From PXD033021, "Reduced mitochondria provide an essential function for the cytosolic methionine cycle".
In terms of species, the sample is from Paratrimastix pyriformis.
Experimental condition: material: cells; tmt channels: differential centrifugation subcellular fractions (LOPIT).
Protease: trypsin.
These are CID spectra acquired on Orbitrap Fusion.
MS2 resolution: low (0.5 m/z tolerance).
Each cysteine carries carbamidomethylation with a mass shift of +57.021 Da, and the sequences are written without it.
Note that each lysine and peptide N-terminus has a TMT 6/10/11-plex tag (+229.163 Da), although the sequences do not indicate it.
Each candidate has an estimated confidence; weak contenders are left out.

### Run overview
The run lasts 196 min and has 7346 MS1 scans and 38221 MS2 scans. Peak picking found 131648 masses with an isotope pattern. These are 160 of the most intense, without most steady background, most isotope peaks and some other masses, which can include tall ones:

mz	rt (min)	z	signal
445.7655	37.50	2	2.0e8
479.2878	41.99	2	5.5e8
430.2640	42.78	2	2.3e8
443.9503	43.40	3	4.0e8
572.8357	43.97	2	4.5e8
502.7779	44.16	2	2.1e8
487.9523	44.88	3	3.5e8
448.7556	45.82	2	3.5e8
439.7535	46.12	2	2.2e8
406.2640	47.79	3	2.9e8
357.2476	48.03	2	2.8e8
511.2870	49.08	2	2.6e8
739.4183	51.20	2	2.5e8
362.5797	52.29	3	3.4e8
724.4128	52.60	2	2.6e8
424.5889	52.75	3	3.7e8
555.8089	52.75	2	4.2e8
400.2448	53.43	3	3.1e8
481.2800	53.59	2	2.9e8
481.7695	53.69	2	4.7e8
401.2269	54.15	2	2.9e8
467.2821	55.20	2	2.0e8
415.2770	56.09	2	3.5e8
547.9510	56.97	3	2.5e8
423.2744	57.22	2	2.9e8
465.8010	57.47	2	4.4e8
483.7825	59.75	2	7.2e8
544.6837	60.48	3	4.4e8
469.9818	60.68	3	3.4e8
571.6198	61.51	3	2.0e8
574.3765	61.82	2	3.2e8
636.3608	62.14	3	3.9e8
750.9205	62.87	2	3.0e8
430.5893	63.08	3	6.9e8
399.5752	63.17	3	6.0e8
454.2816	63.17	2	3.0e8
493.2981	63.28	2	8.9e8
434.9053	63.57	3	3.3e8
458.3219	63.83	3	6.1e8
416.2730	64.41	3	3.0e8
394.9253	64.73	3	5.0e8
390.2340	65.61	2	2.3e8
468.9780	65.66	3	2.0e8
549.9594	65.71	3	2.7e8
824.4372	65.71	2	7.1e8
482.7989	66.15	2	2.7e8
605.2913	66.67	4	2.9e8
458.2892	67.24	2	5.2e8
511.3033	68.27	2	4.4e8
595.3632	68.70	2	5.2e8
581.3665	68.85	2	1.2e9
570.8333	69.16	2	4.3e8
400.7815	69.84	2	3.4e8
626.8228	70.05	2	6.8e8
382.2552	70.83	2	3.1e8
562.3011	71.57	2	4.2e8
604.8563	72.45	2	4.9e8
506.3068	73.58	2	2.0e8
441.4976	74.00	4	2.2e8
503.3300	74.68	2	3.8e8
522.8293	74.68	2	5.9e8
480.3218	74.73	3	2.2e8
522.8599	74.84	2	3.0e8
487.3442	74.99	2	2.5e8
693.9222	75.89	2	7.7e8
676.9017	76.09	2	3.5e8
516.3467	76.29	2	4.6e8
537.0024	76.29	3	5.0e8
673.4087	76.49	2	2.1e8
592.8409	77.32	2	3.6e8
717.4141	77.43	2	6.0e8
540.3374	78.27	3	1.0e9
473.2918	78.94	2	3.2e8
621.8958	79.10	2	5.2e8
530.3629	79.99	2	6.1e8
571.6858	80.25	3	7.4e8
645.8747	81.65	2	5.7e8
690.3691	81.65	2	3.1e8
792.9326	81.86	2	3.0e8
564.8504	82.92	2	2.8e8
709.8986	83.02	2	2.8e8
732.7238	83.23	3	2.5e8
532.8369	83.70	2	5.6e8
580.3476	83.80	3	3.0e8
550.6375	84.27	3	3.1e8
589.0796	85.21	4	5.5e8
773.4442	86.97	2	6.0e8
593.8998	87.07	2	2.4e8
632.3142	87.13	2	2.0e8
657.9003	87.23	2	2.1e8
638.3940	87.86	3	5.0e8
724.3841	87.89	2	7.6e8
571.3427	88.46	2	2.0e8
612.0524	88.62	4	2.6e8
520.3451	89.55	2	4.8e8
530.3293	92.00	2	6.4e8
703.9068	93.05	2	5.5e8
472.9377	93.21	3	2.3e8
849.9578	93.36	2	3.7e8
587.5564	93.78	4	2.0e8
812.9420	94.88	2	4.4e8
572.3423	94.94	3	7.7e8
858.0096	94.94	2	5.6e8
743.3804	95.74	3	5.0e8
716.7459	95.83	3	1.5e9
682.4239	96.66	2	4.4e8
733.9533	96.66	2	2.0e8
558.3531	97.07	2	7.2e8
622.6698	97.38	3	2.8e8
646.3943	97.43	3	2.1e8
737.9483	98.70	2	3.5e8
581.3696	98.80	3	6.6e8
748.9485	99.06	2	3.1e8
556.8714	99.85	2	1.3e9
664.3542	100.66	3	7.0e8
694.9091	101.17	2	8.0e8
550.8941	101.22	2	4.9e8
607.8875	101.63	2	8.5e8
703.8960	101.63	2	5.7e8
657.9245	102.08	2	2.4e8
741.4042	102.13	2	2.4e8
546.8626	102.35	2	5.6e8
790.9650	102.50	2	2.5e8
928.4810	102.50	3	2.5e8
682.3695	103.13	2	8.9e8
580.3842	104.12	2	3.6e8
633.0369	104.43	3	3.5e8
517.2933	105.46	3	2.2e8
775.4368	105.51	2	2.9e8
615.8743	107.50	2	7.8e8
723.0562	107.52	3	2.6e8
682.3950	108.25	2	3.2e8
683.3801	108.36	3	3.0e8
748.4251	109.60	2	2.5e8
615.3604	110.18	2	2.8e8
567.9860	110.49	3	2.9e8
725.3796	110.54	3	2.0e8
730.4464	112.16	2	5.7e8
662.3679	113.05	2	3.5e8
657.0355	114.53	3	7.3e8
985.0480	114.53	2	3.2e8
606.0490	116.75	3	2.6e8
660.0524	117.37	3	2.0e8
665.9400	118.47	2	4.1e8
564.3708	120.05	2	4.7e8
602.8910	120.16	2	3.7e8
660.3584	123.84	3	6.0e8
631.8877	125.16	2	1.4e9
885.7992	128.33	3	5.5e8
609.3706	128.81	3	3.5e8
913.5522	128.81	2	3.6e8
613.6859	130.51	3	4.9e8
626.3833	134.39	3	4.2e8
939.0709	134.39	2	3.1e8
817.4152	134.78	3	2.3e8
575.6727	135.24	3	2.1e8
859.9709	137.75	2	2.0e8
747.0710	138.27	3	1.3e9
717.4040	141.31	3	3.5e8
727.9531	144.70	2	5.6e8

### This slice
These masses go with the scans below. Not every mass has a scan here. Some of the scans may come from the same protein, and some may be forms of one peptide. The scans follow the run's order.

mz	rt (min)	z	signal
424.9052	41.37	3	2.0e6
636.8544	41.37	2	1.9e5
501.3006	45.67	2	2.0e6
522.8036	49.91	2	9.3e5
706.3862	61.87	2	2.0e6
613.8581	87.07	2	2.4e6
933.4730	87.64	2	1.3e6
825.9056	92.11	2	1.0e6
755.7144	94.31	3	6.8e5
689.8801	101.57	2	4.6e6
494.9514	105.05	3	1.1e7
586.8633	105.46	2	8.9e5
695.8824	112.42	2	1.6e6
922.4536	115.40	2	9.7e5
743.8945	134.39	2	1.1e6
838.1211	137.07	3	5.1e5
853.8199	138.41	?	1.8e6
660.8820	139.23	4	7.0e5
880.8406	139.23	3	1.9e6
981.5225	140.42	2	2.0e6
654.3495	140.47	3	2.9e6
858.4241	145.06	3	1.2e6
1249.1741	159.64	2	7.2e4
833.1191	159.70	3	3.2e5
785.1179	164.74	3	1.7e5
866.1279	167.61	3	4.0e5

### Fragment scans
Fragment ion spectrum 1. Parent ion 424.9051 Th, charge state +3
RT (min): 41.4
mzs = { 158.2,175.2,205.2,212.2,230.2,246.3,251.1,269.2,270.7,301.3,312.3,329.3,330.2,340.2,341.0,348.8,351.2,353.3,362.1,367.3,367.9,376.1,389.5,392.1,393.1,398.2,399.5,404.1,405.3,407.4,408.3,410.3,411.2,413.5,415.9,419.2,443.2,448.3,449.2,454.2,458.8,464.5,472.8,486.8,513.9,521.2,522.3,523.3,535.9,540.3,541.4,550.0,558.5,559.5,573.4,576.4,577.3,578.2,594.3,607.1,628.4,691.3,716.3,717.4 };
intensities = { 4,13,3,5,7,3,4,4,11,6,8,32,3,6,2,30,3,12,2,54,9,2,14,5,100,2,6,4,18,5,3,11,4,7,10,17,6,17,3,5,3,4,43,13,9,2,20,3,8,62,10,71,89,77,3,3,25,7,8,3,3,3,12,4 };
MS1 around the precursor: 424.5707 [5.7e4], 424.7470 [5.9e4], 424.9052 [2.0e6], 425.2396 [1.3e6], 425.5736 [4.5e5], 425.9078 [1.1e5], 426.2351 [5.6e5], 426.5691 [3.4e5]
Ions assigned:
| m/z | ion |
|---|---|
| 175.2 | y1 |
| 329.3 | y3 |
| 443.2 | y4 |
| 540.3 | y5 |
| 270.7 | y5++ |
| 348.8 | y6++ |
| 486.8 | y8++ |
| 301.3 | b1 |
| 448.3 | b2 |
| 577.3 | b3 |
| 367.3 | b4++ |
| 415.9 | b5++ |
| 472.8 | b6++ |
| 550.0 | b8++ |
| 419.2 | parent-H2O+++ |
| 449.2 | b2 13C |
| 541.4 | y5 13C |
| 578.2 | b3 13C |
What it could be:
1. AFERPNPGR, 99%

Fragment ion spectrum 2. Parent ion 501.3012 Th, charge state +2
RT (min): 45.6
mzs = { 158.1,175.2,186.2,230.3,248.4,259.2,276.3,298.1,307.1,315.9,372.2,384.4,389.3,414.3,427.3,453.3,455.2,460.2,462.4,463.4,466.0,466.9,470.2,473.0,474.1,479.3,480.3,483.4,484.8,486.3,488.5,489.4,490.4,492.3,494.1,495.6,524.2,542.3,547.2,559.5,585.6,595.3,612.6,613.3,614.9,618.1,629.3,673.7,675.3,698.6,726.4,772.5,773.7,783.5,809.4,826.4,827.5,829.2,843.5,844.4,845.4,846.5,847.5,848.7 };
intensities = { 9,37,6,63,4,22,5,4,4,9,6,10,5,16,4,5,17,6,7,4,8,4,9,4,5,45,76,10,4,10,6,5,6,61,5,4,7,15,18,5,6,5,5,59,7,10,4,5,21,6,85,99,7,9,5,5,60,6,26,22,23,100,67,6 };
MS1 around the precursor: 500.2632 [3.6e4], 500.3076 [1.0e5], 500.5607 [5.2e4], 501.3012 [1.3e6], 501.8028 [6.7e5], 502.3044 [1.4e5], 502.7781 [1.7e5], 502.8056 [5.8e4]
Ions assigned:
| m/z | ion |
|---|---|
| 175.2 | y1 |
| 389.3 | y3 |
| 460.2 | y4 |
| 547.2 | y5 |
| 675.3 | y7 |
| 384.4 | b2 |
| 455.2 | b3 |
| 542.3 | b4 |
| 613.3 | b5 |
| 726.4 | b6 |
| 827.5 | b7 |
| 158.1 | y1-NH3 |
| 259.2 | y2-NH3 |
| 372.2 | y3-NH3 |
| 524.2 | b4-H2O |
| 595.3 | b5-H2O |
| 809.4 | b7-H2O |
| 427.3 | a3 |
| 492.3 | parent-H2O++ |
What it could be:
1. PGASAITR, 50%
2. PGASALTR, 50%
These differ only by I and L, which have the same mass.

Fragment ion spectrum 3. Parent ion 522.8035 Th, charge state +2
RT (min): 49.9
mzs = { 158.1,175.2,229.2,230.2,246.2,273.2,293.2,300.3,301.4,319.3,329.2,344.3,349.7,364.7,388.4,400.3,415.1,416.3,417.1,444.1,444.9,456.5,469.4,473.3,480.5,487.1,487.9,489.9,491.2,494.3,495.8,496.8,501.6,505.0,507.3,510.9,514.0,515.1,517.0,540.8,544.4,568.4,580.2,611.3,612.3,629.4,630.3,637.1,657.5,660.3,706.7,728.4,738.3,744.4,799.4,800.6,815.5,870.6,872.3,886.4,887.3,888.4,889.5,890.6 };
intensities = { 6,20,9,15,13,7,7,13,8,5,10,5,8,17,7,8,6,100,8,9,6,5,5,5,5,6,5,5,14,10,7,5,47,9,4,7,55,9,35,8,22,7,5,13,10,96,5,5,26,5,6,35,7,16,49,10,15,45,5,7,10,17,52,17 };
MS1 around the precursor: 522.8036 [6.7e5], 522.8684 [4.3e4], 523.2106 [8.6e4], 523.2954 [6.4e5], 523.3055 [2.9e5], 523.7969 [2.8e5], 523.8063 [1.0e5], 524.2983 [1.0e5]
Ions assigned:
| m/z | ion |
|---|---|
| 175.2 | y1 |
| 246.2 | y2 |
| 501.6 | y5 |
| 629.4 | y6 |
| 744.4 | y7 |
| 416.3 | b2 |
| 544.4 | b3 |
| 657.5 | b4 |
| 728.4 | b5 |
| 799.4 | b6 |
| 870.6 | b7 |
| 158.1 | y1-NH3 |
| 229.2 | y2-NH3 |
| 300.3 | y3-NH3 |
| 273.2 | a1 |
| 514.0 | parent-H2O++ |
| 417.1 | b2 13C |
| 630.3 | y6 13C |
| 800.6 | b6 13C |
What it could be:
1. ADQLAAAR, 99%

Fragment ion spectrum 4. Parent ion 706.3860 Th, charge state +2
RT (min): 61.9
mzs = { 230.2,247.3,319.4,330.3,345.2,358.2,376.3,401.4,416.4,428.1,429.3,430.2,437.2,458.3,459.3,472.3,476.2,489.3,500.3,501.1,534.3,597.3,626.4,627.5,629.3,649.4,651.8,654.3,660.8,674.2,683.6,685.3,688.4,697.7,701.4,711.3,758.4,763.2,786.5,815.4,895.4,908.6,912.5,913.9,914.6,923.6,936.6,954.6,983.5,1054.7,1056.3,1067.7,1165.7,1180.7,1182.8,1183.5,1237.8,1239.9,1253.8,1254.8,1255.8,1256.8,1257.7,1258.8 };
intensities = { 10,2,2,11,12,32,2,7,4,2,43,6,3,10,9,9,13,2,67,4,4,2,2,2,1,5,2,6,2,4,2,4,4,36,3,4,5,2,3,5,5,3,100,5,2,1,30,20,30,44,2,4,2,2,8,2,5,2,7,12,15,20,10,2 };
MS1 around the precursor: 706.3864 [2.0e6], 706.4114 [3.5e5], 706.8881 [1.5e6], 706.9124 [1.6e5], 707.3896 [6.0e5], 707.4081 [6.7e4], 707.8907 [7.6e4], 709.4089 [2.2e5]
Ions assigned:
| m/z | ion |
|---|---|
| 476.2 | y4 |
| 701.4 | y6 |
| 758.4 | y7 |
| 815.4 | y8 |
| 912.5 | y9 |
| 983.5 | y10 |
| 1054.7 | y11 |
| 358.2 | b1 |
| 429.3 | b2 |
| 500.3 | b3 |
| 654.3 | b5 |
| 711.3 | b6 |
| 936.6 | b8 |
| 1180.7 | b10 |
| 458.3 | y4-H2O |
| 330.3 | a1 |
| 401.4 | a2 |
| 472.3 | a3 |
| 626.4 | a5 |
| 908.6 | a8 |
| 697.7 | parent-H2O++ |
| 430.2 | b2 13C |
What it could be:
1. QAAPGGPQPFGR, 99%

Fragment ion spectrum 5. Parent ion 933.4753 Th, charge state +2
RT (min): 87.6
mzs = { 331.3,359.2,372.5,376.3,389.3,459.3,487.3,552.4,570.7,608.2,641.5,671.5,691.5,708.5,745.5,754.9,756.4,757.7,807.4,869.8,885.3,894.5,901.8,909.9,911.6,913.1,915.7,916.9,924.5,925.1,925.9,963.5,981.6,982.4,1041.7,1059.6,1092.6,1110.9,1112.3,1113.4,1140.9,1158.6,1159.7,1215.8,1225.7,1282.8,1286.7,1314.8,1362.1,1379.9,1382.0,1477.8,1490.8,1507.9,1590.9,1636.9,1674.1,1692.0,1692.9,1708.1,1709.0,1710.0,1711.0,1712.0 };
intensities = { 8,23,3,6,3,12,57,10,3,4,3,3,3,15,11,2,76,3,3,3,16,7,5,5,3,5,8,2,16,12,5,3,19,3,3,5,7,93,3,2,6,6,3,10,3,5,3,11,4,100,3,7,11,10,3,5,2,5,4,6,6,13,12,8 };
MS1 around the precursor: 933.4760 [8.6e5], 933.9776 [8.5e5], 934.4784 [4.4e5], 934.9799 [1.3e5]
Ions assigned:
| m/z | ion |
|---|---|
| 389.3 | y3 |
| 552.4 | y4 |
| 708.5 | y6 |
| 894.5 | y8 |
| 981.6 | y9 |
| 1110.9 | y10 |
| 1225.7 | y11 |
| 1282.8 | y12 |
| 1379.9 | y13 |
| 1507.9 | y14 |
| 359.2 | b1 |
| 487.3 | b2 |
| 641.5 | b4 |
| 756.4 | b5 |
| 885.3 | b6 |
| 1059.6 | b8 |
| 1158.6 | b9 |
| 1215.8 | b10 |
| 1314.8 | b11 |
| 1477.8 | b12 |
| 1590.9 | b13 |
| 1692.0 | b14 |
| 691.5 | y6-NH3 |
| 963.5 | y9-H2O |
| 1092.6 | y10-H2O |
| 1490.8 | y14-NH3 |
| 745.5 | y14-H2O++ |
| 1041.7 | b8-H2O |
| 1674.1 | b14-H2O |
| 331.3 | a1 |
| 459.3 | a2 |
| 1286.7 | a11 |
| 924.5 | parent-H2O++ |
| 1159.7 | b9 13C |
| 1692.9 | b14 13C |
What it could be:
1. EQPGDESSVGVYLTR, 99%

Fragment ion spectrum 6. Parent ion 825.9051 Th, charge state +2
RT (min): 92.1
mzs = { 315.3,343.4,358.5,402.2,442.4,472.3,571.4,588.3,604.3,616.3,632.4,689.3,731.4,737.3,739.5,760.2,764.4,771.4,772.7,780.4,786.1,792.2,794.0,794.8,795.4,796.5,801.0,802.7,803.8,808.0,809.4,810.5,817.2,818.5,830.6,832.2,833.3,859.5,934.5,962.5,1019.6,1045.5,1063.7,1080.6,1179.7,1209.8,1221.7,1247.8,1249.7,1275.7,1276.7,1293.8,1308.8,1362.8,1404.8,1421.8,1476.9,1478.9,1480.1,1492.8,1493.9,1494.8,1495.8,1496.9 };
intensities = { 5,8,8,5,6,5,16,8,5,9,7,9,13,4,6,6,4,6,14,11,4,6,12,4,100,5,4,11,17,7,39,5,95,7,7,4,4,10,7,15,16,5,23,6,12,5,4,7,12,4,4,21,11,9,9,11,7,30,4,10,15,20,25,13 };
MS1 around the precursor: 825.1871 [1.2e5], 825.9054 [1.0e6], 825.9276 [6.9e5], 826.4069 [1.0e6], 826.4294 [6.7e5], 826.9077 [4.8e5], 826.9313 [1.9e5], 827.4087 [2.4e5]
Ions assigned:
| m/z | ion |
|---|---|
| 588.3 | y5 |
| 689.3 | y6 |
| 802.7 | y7 |
| 859.5 | y8 |
| 1019.6 | y9 |
| 1179.7 | y10 |
| 1293.8 | y11 |
| 358.5 | b1 |
| 472.3 | b2 |
| 632.4 | b3 |
| 962.5 | b6 |
| 1063.7 | b7 |
| 1249.7 | b8 |
| 1362.8 | b9 |
| 1476.9 | b11 |
| 571.4 | y5-NH3 |
| 1275.7 | y11-H2O |
| 1045.5 | b7-H2O |
| 604.3 | a3 |
| 764.4 | a4 |
| 934.5 | a6 |
| 1221.7 | a8 |
| 817.2 | parent-H2O++ |
What it could be:
1. QNCCGLTWLGGR, 99%

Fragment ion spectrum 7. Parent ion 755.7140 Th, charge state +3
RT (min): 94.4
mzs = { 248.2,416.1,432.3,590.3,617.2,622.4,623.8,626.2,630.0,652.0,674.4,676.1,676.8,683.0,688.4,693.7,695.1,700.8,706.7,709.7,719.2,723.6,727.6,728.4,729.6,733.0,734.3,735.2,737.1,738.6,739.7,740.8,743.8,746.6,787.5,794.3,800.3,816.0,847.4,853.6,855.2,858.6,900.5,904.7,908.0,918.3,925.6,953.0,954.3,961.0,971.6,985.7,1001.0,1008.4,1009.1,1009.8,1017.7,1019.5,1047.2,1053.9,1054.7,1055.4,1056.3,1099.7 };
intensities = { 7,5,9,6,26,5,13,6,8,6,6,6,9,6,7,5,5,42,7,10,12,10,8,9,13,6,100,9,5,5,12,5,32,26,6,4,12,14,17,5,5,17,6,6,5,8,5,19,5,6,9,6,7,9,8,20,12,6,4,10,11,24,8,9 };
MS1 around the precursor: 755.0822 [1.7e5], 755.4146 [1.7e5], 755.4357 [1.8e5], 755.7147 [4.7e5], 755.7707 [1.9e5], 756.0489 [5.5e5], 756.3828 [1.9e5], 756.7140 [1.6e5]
Ions assigned:
| m/z | ion |
|---|---|
| 432.3 | y4 |
| 617.2 | y6 |
| 746.6 | y7 |
| 847.4 | y8 |
| 1019.5 | y10 |
| 787.5 | b5 |
| 858.6 | b6 |
| 971.6 | b7 |
| 1099.7 | b8 |
| 623.8 | b9++ |
| 709.7 | b11++ |
| 853.6 | b14++ |
| 1017.7 | b17++ |
| 728.4 | y7-H2O |
| 900.5 | y9-H2O |
| 700.8 | b11-H2O++ |
| 816.0 | b13-H2O++ |
| 953.0 | b16++ or y18-H2O++ |
What it could be:
1. IESDLALQM[Oxidation]TATEGQAEGR, 99%

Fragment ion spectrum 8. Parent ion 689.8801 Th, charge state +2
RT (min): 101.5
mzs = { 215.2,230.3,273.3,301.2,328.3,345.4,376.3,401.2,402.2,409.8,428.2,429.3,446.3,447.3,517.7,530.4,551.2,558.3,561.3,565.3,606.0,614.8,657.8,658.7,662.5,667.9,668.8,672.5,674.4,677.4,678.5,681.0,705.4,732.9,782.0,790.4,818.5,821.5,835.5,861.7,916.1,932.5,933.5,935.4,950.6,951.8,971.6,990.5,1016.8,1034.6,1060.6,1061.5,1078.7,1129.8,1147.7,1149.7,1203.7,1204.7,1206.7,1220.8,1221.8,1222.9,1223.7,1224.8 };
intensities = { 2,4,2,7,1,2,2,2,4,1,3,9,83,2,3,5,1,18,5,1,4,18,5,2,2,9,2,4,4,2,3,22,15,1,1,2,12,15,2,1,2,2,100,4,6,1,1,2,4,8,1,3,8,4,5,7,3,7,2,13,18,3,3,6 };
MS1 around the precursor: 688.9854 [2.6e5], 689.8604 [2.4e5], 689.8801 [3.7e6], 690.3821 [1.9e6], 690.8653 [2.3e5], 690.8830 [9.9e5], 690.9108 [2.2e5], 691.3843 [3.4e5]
Ions assigned:
| m/z | ion |
|---|---|
| 345.4 | y3 |
| 446.3 | y4 |
| 561.3 | y5 |
| 674.4 | y6 |
| 821.5 | y7 |
| 950.6 | y8 |
| 1078.7 | y9 |
| 301.2 | b1 |
| 429.3 | b2 |
| 558.3 | b3 |
| 705.4 | b4 |
| 818.5 | b5 |
| 933.5 | b6 |
| 1034.6 | b7 |
| 1147.7 | b8 |
| 1204.7 | b9 |
| 215.2 | y2-NH3 |
| 428.2 | y4-H2O |
| 932.5 | y8-H2O |
| 1060.6 | y9-H2O |
| 1061.5 | y9-NH3 |
| 1129.8 | b8-H2O |
| 273.3 | a1 |
| 530.4 | a3 |
| 677.4 | a4 |
| 681.0 | parent-H2O++ |
| 447.3 | y4 13C |
| 951.8 | y8 13C |
What it could be:
1. AQEFIDTLGR, 99%

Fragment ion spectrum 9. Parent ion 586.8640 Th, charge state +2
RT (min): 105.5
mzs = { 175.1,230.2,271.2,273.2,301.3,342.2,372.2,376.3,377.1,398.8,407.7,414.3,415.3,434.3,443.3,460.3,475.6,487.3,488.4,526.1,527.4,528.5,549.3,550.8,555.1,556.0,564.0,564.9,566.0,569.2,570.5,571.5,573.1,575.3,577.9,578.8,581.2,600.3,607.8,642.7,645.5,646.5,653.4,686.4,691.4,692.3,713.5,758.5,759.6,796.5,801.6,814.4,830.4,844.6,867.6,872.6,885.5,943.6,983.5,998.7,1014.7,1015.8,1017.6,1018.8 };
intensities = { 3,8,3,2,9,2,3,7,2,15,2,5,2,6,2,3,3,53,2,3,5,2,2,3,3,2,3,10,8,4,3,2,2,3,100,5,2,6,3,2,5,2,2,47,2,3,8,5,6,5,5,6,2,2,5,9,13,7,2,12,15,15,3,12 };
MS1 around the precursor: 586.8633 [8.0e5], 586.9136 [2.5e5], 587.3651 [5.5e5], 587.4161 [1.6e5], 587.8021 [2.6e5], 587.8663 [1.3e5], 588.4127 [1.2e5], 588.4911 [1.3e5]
Ions assigned:
| m/z | ion |
|---|---|
| 175.1 | y1 |
| 460.3 | y4 |
| 686.4 | y6 |
| 801.6 | y7 |
| 872.6 | y8 |
| 301.3 | b1 |
| 372.2 | b2 |
| 487.3 | b3 |
| 713.5 | b5 |
| 885.5 | b7 |
| 998.7 | b8 |
| 271.2 | y2-NH3 |
| 342.2 | y3-NH3 |
| 443.3 | y4-NH3 |
| 796.5 | b6-H2O |
| 867.6 | b7-H2O |
| 273.2 | a1 |
| 577.9 | parent-H2O++ |
| 488.4 | b3 13C |
What it could be:
1. AADLLTAIR, 99%

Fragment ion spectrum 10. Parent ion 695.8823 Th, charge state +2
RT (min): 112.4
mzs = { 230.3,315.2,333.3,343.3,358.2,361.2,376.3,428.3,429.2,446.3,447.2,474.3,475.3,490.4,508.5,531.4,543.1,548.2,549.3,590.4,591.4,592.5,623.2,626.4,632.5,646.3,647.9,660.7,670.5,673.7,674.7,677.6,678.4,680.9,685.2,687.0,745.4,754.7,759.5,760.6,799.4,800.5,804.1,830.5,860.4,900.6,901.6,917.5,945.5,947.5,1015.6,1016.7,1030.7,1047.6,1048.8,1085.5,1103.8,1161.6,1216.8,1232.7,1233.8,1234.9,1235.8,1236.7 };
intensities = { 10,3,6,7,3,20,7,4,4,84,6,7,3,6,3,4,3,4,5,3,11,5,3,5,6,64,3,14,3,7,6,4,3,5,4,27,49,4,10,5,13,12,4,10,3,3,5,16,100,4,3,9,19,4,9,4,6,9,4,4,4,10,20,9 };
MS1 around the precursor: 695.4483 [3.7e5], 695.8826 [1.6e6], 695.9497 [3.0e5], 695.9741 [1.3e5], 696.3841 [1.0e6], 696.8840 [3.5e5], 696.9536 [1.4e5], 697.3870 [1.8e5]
Ions assigned:
| m/z | ion |
|---|---|
| 632.5 | y6 |
| 745.4 | y7 |
| 860.4 | y8 |
| 917.5 | y9 |
| 1030.7 | y10 |
| 361.2 | b1 |
| 474.3 | b2 |
| 531.4 | b3 |
| 646.3 | b4 |
| 759.5 | b5 |
| 830.5 | b6 |
| 945.5 | b7 |
| 1016.7 | b8 |
| 1216.8 | b10 |
| 358.2 | y3-NH3 |
| 428.3 | y4-H2O |
| 429.2 | y4-NH3 |
| 1085.5 | b9-H2O |
| 333.3 | a1 |
| 446.3 | y4 or a2 |
| 687.0 | parent-H2O++ |
| 760.6 | b5 13C |
What it could be:
1. MLGDLADASLR, 99%

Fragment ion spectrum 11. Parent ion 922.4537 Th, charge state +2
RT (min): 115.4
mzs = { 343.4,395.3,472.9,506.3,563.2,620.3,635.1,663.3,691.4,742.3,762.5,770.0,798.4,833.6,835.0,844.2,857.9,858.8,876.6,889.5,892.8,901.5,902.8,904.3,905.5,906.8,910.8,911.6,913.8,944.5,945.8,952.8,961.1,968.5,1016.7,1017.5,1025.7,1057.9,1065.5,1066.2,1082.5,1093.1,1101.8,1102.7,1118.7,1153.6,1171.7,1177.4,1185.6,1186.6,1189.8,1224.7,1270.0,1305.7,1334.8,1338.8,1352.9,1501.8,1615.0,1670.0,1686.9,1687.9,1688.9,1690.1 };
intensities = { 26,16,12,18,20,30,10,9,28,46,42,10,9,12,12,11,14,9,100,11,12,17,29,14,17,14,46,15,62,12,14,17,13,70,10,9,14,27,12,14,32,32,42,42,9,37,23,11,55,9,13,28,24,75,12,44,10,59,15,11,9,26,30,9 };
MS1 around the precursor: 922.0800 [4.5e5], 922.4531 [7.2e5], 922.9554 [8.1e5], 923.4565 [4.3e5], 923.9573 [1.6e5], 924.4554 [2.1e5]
Ions assigned:
| m/z | ion |
|---|---|
| 742.3 | y5 |
| 968.5 | y7 |
| 1082.5 | y8 |
| 1153.6 | y9 |
| 1224.7 | y10 |
| 1338.8 | y11 |
| 1501.8 | y12 |
| 343.4 | b1 |
| 506.3 | b2 |
| 620.3 | b3 |
| 691.4 | b4 |
| 762.5 | b5 |
| 876.6 | b6 |
| 1102.7 | b8 |
| 1189.8 | b9 |
| 1352.9 | b10 |
| 1670.0 | b12 |
| 1065.5 | y8-NH3 |
| 1171.7 | b9-H2O |
| 1334.8 | b10-H2O |
| 913.8 | parent-H2O++ |
What it could be:
1. LYNAANPESYWMR, 99%

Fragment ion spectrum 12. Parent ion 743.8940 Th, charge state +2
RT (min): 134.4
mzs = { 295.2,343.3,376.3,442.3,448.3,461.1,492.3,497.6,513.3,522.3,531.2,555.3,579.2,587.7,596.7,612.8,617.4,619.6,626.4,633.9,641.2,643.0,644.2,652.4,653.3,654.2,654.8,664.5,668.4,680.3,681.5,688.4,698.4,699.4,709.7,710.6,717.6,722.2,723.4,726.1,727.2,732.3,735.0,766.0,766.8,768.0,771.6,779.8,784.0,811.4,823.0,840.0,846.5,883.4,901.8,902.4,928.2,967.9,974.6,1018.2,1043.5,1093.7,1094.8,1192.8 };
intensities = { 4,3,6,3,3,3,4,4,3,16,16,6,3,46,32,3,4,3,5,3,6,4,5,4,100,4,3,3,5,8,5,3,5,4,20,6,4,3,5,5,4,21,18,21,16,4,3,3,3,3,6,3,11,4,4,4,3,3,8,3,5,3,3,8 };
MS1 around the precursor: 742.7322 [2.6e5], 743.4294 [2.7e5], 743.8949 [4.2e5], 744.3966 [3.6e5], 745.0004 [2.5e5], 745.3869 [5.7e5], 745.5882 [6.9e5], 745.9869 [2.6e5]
Ions assigned:
| m/z | ion |
|---|---|
| 295.2 | y2 |
| 513.3 | y4 |
| 641.2 | y5 |
| 811.4 | y7 |
| 492.3 | b2 |
| 579.2 | b3 |
| 846.5 | b6 |
| 974.6 | b7 |
| 1192.8 | b9 |
| 723.4 | y6-NH3 |
| 735.0 | parent-H2O++ |
What it could be:
1. VYSPAVQSMLY, 80%
2. another sequence or form, 20%

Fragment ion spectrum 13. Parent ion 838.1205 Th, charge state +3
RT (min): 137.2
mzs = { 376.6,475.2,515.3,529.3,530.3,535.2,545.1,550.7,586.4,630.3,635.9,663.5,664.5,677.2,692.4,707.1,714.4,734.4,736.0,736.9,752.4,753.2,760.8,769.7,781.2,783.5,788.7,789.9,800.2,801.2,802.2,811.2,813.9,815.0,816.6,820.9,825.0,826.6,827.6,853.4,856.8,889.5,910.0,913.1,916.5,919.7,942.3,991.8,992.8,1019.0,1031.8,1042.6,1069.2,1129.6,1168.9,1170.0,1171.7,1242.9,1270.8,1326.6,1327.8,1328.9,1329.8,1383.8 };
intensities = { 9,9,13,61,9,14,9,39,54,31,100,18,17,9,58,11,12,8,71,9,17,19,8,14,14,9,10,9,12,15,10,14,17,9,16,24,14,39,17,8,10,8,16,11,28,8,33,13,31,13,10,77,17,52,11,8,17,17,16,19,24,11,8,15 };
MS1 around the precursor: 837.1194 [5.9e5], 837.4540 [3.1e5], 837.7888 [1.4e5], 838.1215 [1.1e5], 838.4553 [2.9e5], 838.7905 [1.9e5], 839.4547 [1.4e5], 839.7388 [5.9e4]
Ions assigned:
| m/z | ion |
|---|---|
| 529.3 | y4 |
| 630.3 | y5 |
| 1042.6 | y9 |
| 1129.6 | y10 |
| 707.1 | y13++ |
| 916.5 | b8 |
| 1171.7 | b11 |
| 586.4 | b11++ |
| 1270.8 | b12 |
| 635.9 | b12++ |
| 1383.8 | b13 |
| 692.4 | b13++ |
| 736.0 | b14++ |
| 942.3 | b18++ |
| 992.8 | b19++ |
| 530.3 | y4 13C |
What it could be:
1. GPSGTSSLLAAVLSPSEVTPEQR, 90%

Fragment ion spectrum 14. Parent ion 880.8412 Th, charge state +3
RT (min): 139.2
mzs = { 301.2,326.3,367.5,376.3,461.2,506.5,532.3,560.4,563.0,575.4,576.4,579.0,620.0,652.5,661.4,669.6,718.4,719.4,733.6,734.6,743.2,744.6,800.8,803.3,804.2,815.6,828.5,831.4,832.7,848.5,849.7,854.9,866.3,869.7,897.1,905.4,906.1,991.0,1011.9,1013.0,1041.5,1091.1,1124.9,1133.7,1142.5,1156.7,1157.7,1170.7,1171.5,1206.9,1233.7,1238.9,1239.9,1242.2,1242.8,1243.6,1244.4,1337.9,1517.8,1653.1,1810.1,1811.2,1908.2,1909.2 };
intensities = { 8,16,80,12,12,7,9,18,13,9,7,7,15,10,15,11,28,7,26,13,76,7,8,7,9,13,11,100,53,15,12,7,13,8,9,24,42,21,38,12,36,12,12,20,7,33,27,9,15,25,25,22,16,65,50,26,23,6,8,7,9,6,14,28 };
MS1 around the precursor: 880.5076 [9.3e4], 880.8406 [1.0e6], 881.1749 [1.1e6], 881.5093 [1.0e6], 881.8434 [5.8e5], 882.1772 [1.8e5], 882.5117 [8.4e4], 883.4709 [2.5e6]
Ions assigned:
| m/z | ion |
|---|---|
| 376.3 | y1 |
| 733.6 | y2 |
| 367.5 | y2++ |
| 848.5 | y3 |
| 1011.9 | y4 |
| 506.5 | y4++ |
| 563.0 | y5++ |
| 1238.9 | y6 |
| 620.0 | y6++ |
| 1337.9 | y7 |
| 669.6 | y7++ |
| 743.2 | y8++ |
| 800.8 | y9++ |
| 1810.1 | y11 |
| 905.4 | y11++ |
| 991.0 | y13++ |
| 1091.1 | y15++ |
| 1170.7 | y16++ |
| 301.2 | b1 |
| 461.2 | b2 |
| 560.4 | b3 |
| 661.4 | b4 |
| 718.4 | b5 |
| 831.4 | b6 |
| 1156.7 | b9 |
| 579.0 | b9++ |
| 652.5 | b10++ |
| 815.6 | b13++ |
| 1908.2 | b15 |
| 532.3 | a3 |
| 1041.5 | y14++ or b8 |
| 1124.9 | y5 or b16-NH3++ |
| 719.4 | b5 13C |
| 734.6 | y2 13C |
| 1013.0 | y4 13C |
| 1157.7 | b9 13C |
| 1239.9 | y6 13C |
| 1811.2 | y11 13C |
What it could be:
1. ACVTGLPLDFVNLYDKK, 99%

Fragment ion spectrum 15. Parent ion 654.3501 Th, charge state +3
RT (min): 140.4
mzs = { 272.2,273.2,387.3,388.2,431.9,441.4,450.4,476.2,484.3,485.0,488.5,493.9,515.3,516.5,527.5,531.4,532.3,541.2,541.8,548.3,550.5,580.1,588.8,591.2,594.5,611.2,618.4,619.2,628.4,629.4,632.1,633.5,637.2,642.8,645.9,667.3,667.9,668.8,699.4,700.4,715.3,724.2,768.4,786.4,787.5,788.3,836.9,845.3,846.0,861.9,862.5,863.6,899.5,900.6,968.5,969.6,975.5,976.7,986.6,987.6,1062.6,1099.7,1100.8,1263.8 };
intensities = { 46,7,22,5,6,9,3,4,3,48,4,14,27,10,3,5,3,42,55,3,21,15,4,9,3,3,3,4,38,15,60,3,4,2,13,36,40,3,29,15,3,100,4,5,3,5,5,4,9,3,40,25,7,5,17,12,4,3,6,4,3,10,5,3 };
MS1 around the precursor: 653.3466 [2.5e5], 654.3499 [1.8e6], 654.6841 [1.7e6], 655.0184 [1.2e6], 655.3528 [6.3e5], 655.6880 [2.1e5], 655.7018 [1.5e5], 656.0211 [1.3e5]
Ions assigned:
| m/z | ion |
|---|---|
| 272.2 | y2 |
| 387.3 | y3 |
| 515.3 | y4 |
| 862.5 | y7 |
| 431.9 | y7++ |
| 975.5 | y8 |
| 488.5 | y8++ |
| 1062.6 | y9 |
| 531.4 | b2 |
| 786.4 | b5 |
| 899.5 | b6 |
| 986.6 | b7 |
| 493.9 | b7++ |
| 1099.7 | b8 |
| 550.5 | b8++ |
| 724.2 | b11++ |
| 768.4 | b5-H2O |
| 968.5 | b7-H2O |
| 485.0 | b7-H2O++ |
| 541.2 | b8-H2O++ |
| 628.4 | y5 or b3 |
| 632.1 | y11++ or b9++ |
| 667.3 | y12++ or b10++ |
| 699.4 | y6 or b4 |
| 787.5 | b5 13C |
| 863.6 | y7 13C |
| 900.6 | b6 13C |
| 969.6 | b7-H2O 13C |
| 987.6 | b7 13C |
| 1100.8 | b8 13C |
What it could be:
1. WDPASLSIYAIQDPR, 99%

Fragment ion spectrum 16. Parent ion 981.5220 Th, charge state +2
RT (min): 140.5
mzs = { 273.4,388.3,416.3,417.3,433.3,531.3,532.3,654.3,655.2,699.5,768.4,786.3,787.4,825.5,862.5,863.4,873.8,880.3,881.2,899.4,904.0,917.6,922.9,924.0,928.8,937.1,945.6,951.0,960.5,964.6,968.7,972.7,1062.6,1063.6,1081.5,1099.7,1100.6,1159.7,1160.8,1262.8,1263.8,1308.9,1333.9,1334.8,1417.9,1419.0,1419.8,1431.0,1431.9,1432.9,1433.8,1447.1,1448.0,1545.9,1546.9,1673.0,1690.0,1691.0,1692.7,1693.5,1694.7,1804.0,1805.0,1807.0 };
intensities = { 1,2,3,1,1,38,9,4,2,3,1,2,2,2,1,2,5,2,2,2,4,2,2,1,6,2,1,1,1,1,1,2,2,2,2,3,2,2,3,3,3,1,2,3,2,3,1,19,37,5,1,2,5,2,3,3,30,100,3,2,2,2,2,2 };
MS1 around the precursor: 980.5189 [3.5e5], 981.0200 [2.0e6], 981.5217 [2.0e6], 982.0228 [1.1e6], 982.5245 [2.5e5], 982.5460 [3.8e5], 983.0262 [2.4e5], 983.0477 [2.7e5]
Ions assigned:
| m/z | ion |
|---|---|
| 1062.6 | y9 |
| 1431.0 | y13 |
| 416.3 | b1 |
| 531.3 | b2 |
| 899.4 | b6 |
| 1099.7 | b8 |
| 1447.1 | b11 |
| 1690.0 | b13 |
| 1673.0 | b13-NH3 |
| 1419.0 | a11 |
| 1546.9 | a12 |
| 532.3 | b2 13C |
| 1063.6 | y9 13C |
| 1100.6 | b8 13C |
What it could be:
1. WDPASLSIYAIQDPR selected as M+1, 98%

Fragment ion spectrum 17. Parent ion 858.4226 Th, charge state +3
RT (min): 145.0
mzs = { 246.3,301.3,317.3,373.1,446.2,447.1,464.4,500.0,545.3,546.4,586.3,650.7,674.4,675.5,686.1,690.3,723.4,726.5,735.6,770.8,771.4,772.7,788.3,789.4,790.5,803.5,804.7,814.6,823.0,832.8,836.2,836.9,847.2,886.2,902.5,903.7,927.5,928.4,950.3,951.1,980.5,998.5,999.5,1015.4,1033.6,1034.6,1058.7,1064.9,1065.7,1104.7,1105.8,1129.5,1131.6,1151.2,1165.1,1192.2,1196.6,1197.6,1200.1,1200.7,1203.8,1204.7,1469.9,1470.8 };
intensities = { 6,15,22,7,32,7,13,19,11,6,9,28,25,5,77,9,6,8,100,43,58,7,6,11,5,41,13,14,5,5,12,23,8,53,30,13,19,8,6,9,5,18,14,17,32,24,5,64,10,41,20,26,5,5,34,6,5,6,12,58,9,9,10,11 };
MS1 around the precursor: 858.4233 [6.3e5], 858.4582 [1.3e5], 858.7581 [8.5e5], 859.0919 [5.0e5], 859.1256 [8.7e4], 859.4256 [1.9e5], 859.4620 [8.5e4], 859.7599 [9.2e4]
Ions assigned:
| m/z | ion |
|---|---|
| 246.3 | y2 |
| 317.3 | y3 |
| 446.2 | y4 |
| 545.3 | y5 |
| 674.4 | y6 |
| 803.5 | y7 |
| 902.5 | y8 |
| 1033.6 | y9 |
| 1104.7 | y10 |
| 1203.8 | y11 |
| 788.3 | y15++ |
| 301.3 | b1 |
| 814.6 | b7 |
| 927.5 | b8 |
| 464.4 | b8++ |
| 998.5 | b9 |
| 500.0 | b9++ |
| 650.7 | b12++ |
| 686.1 | b13++ |
| 1469.9 | b14 |
| 735.6 | b14++ |
| 770.8 | b15++ |
| 886.2 | b17++ |
| 1015.4 | b19++ |
| 1064.9 | b20++ |
| 1129.5 | b21++ |
| 1200.1 | b23++ |
| 447.1 | y4 13C |
| 675.5 | y6 13C |
| 804.7 | y7 13C |
| 903.7 | y8 13C |
| 928.4 | b8 13C |
| 999.5 | b9 13C |
| 1034.6 | y9 13C |
| 1105.8 | y10 13C |
| 1470.8 | b14 13C |
What it could be:
1. APGCAGALAGDEAVAMVEEVEAAR, 99%

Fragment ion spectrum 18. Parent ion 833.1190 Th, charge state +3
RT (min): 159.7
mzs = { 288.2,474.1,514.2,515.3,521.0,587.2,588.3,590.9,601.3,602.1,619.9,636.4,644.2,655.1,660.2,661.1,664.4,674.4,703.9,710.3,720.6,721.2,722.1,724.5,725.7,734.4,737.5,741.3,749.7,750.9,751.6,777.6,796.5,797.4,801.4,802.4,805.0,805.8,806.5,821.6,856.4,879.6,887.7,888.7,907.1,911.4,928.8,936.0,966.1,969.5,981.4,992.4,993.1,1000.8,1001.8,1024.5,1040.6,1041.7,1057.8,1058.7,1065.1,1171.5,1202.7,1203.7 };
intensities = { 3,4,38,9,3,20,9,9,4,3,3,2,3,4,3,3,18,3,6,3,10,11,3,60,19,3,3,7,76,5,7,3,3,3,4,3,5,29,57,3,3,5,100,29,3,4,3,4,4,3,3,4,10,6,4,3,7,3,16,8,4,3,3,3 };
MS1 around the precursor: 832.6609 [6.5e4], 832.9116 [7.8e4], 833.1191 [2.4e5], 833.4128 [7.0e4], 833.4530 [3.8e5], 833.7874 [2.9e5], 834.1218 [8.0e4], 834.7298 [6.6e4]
Ions assigned:
| m/z | ion |
|---|---|
| 288.2 | y2 |
| 514.2 | y4 |
| 724.5 | y6 |
| 1000.8 | y8 |
| 1057.8 | y9 |
| 821.6 | y15++ |
| 587.2 | b3 |
| 741.3 | b5 |
| 856.4 | b6 |
| 969.5 | b7 |
| 664.4 | b11++ |
| 721.2 | b12++ |
| 749.7 | b13++ |
| 805.8 | b14++ |
| 590.9 | b10-H2O++ |
| 887.7 | y7 or b15++ |
| 515.3 | y4 13C |
| 588.3 | b3 13C |
| 725.7 | y6 13C |
| 1001.8 | y8 13C |
| 1058.7 | y9 13C |
What it could be:
1. DEIPGDLASAELGLYPIPELR, 99%

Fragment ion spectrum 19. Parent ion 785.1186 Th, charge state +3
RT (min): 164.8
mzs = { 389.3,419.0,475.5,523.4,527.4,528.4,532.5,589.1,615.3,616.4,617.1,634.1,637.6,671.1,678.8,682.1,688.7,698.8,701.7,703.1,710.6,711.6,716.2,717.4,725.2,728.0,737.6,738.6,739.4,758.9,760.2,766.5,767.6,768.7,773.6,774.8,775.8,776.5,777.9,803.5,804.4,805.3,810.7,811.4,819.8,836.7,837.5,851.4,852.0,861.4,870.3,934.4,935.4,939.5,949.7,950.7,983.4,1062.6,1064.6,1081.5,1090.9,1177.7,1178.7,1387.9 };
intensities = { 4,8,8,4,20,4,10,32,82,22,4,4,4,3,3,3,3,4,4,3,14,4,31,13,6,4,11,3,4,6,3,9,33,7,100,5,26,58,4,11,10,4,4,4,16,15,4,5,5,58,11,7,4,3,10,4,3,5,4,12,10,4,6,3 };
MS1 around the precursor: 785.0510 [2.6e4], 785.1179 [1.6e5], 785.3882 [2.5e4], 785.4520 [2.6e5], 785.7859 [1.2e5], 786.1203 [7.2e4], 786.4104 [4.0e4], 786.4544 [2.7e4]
Ions assigned:
| m/z | ion |
|---|---|
| 389.3 | y3 |
| 615.3 | y5 |
| 716.2 | y6 |
| 803.5 | y7 |
| 1062.6 | y9 |
| 1177.7 | y10 |
| 703.1 | y12++ |
| 527.4 | b3 |
| 737.6 | b5 |
| 836.7 | b6 |
| 949.7 | b7 |
| 475.5 | b7++ |
| 532.5 | b8++ |
| 589.1 | b9++ |
| 710.6 | b11++ |
| 775.8 | b12++ |
| 819.8 | b13++ |
| 870.3 | b14++ |
| 528.4 | b3 13C |
| 616.4 | y5 13C |
| 717.4 | y6 13C |
| 738.6 | b5 13C |
| 837.5 | b6 13C |
| 950.7 | b7 13C |
What it could be:
1. LAIPIVINLDQMSTPETLR, 99%

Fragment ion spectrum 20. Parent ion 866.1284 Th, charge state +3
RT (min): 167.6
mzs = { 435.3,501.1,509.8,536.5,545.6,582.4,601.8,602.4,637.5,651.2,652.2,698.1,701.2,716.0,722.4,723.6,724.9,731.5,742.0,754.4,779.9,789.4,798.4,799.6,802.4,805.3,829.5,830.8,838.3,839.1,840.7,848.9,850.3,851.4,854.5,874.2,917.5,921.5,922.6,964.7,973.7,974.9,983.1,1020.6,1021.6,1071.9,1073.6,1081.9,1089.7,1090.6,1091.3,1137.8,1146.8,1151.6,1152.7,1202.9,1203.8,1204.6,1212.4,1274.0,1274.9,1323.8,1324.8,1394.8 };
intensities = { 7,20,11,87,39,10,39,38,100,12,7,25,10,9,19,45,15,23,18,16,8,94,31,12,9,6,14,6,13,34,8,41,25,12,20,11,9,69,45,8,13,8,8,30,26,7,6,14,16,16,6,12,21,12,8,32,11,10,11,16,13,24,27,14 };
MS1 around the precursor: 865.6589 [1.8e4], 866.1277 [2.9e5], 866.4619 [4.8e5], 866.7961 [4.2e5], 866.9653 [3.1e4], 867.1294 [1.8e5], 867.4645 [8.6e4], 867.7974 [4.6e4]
Ions assigned:
| m/z | ion |
|---|---|
| 435.3 | y3 |
| 536.5 | y4 |
| 651.2 | y5 |
| 722.4 | y6 |
| 850.3 | y7 |
| 921.5 | y8 |
| 1020.6 | y9 |
| 1151.6 | y10 |
| 1323.8 | y12 |
| 1394.8 | y13 |
| 698.1 | y13++ |
| 754.4 | y14++ |
| 840.7 | y16++ |
| 731.5 | b5 |
| 802.4 | b6 |
| 917.5 | b7 |
| 1089.7 | b9 |
| 1274.0 | b11 |
| 637.5 | b11++ |
| 723.6 | b13++ |
| 874.2 | b16++ |
| 973.7 | b18++ |
| 1081.9 | b20++ |
| 779.9 | b14-H2O++ |
| 829.5 | b15-H2O++ |
| 964.7 | b18-H2O++ |
| 1202.9 | b10 or b22-H2O++ |
| 652.2 | y5 13C |
| 851.4 | y7 13C |
| 922.6 | y8 13C |
| 1152.7 | y10 13C |
| 1274.9 | b11 13C |
What it could be:
1. LFLGAADTALAN[Deamidated]GMVAQADTFLR, 90%

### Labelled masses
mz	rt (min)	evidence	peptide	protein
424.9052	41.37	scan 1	AFERPNPGR	UPF0505 protein C16orf62 (A0ABQ8UAL4)
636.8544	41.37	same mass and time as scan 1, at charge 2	AFERPNPGR	UPF0505 protein C16orf62 (A0ABQ8UAL4)
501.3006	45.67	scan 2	PGASAITR (I or L uncertain)	Telomere length regulation protein conserved domain-containing protein (A0ABQ8UE57)
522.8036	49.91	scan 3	ADQLAAAR	Telomere length regulation protein conserved domain-containing protein (A0ABQ8UE57)
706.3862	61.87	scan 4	QAAPGGPQPFGR	Strictosidine synthase (A0ABQ8UBE0)
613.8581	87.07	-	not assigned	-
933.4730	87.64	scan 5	EQPGDESSVGVYLTR	Uncharacterized protein (A0ABQ8UPG9)
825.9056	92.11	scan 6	QNCCGLTWLGGR	Strictosidine synthase (A0ABQ8UBE0)
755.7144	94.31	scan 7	IESDLALQM[Oxidation]TATEGQAEGR	Uncharacterized protein (A0ABQ8USX2)
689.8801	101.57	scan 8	AQEFIDTLGR	Uncharacterized protein (A0ABQ8USX2)
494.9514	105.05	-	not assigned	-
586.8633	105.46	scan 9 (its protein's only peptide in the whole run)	AADLLTAIR	Uncharacterized protein (A0ABQ8UR42) (rests on one peptide)
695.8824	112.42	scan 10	MLGDLADASLR	Telomere length regulation protein conserved domain-containing protein (A0ABQ8UE57)
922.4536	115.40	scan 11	LYNAANPESYWMR	Uncharacterized protein (A0ABQ8UPG9)
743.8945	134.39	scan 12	VYSPAVQSMLY (uncertain)	UPF0505 protein C16orf62 (A0ABQ8UAL4), if the peptide is right
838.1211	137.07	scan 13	GPSGTSSLLAAVLSPSEVTPEQR	Telomere length regulation protein conserved domain-containing protein (A0ABQ8UE57)
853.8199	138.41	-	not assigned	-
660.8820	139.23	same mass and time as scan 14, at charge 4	ACVTGLPLDFVNLYDKK	Uncharacterized protein (A0ABQ8USX2)
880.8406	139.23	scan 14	ACVTGLPLDFVNLYDKK	Uncharacterized protein (A0ABQ8USX2)
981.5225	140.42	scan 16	WDPASLSIYAIQDPR selected as M+1	Uncharacterized protein (A0ABQ8USX2)
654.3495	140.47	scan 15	WDPASLSIYAIQDPR	Uncharacterized protein (A0ABQ8USX2)
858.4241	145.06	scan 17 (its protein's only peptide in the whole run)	APGCAGALAGDEAVAMVEEVEAAR	Ceramide synthase 6 (A0ABQ8UNU2) (rests on one peptide)
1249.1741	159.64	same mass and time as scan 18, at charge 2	DEIPGDLASAELGLYPIPELR	Telomere length regulation protein conserved domain-containing protein (A0ABQ8UE57)
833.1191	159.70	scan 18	DEIPGDLASAELGLYPIPELR	Telomere length regulation protein conserved domain-containing protein (A0ABQ8UE57)
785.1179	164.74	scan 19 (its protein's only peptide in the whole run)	LAIPIVINLDQMSTPETLR	Uncharacterized protein (A0ABQ8UXN3) (rests on one peptide)
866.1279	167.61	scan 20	LFLGAADTALAN[Deamidated]GMVAQADTFLR	UPF0505 protein C16orf62 (A0ABQ8UAL4)

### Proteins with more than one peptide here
- Scans 1 and 20: 2 peptides of UPF0505 protein C16orf62 (PAPYR_9680, A0ABQ8UAL4). These scans cover residues 202-210 and 808-830 of its 1117 residues. Scan 12 may belong here too.
- Scans 2, 3, 10, 13 and 18: 5 peptides of Telomere length regulation protein conserved domain-containing protein (PAPYR_6930, A0ABQ8UE57). These scans cover residues 646-668, 1128-1135, 1193-1213, 1782-1792 and 2011-2018 of its 2213 residues.
- Scans 4 and 6: 2 peptides of Strictosidine synthase (PAPYR_8090, A0ABQ8UBE0). These scans cover residues 112-123 and 252-263 of its 264 residues.
- Scans 5 and 11: 2 peptides of Uncharacterized protein (PAPYR_4755, A0ABQ8UPG9). These scans cover residues 53-80 of its 158 residues.
- Scans 7, 8, 14, 15 and 16: 4 peptides of Uncharacterized protein (PAPYR_1427, A0ABQ8USX2). These scans cover residues 665-681 and 1087-1130 of its 1196 residues.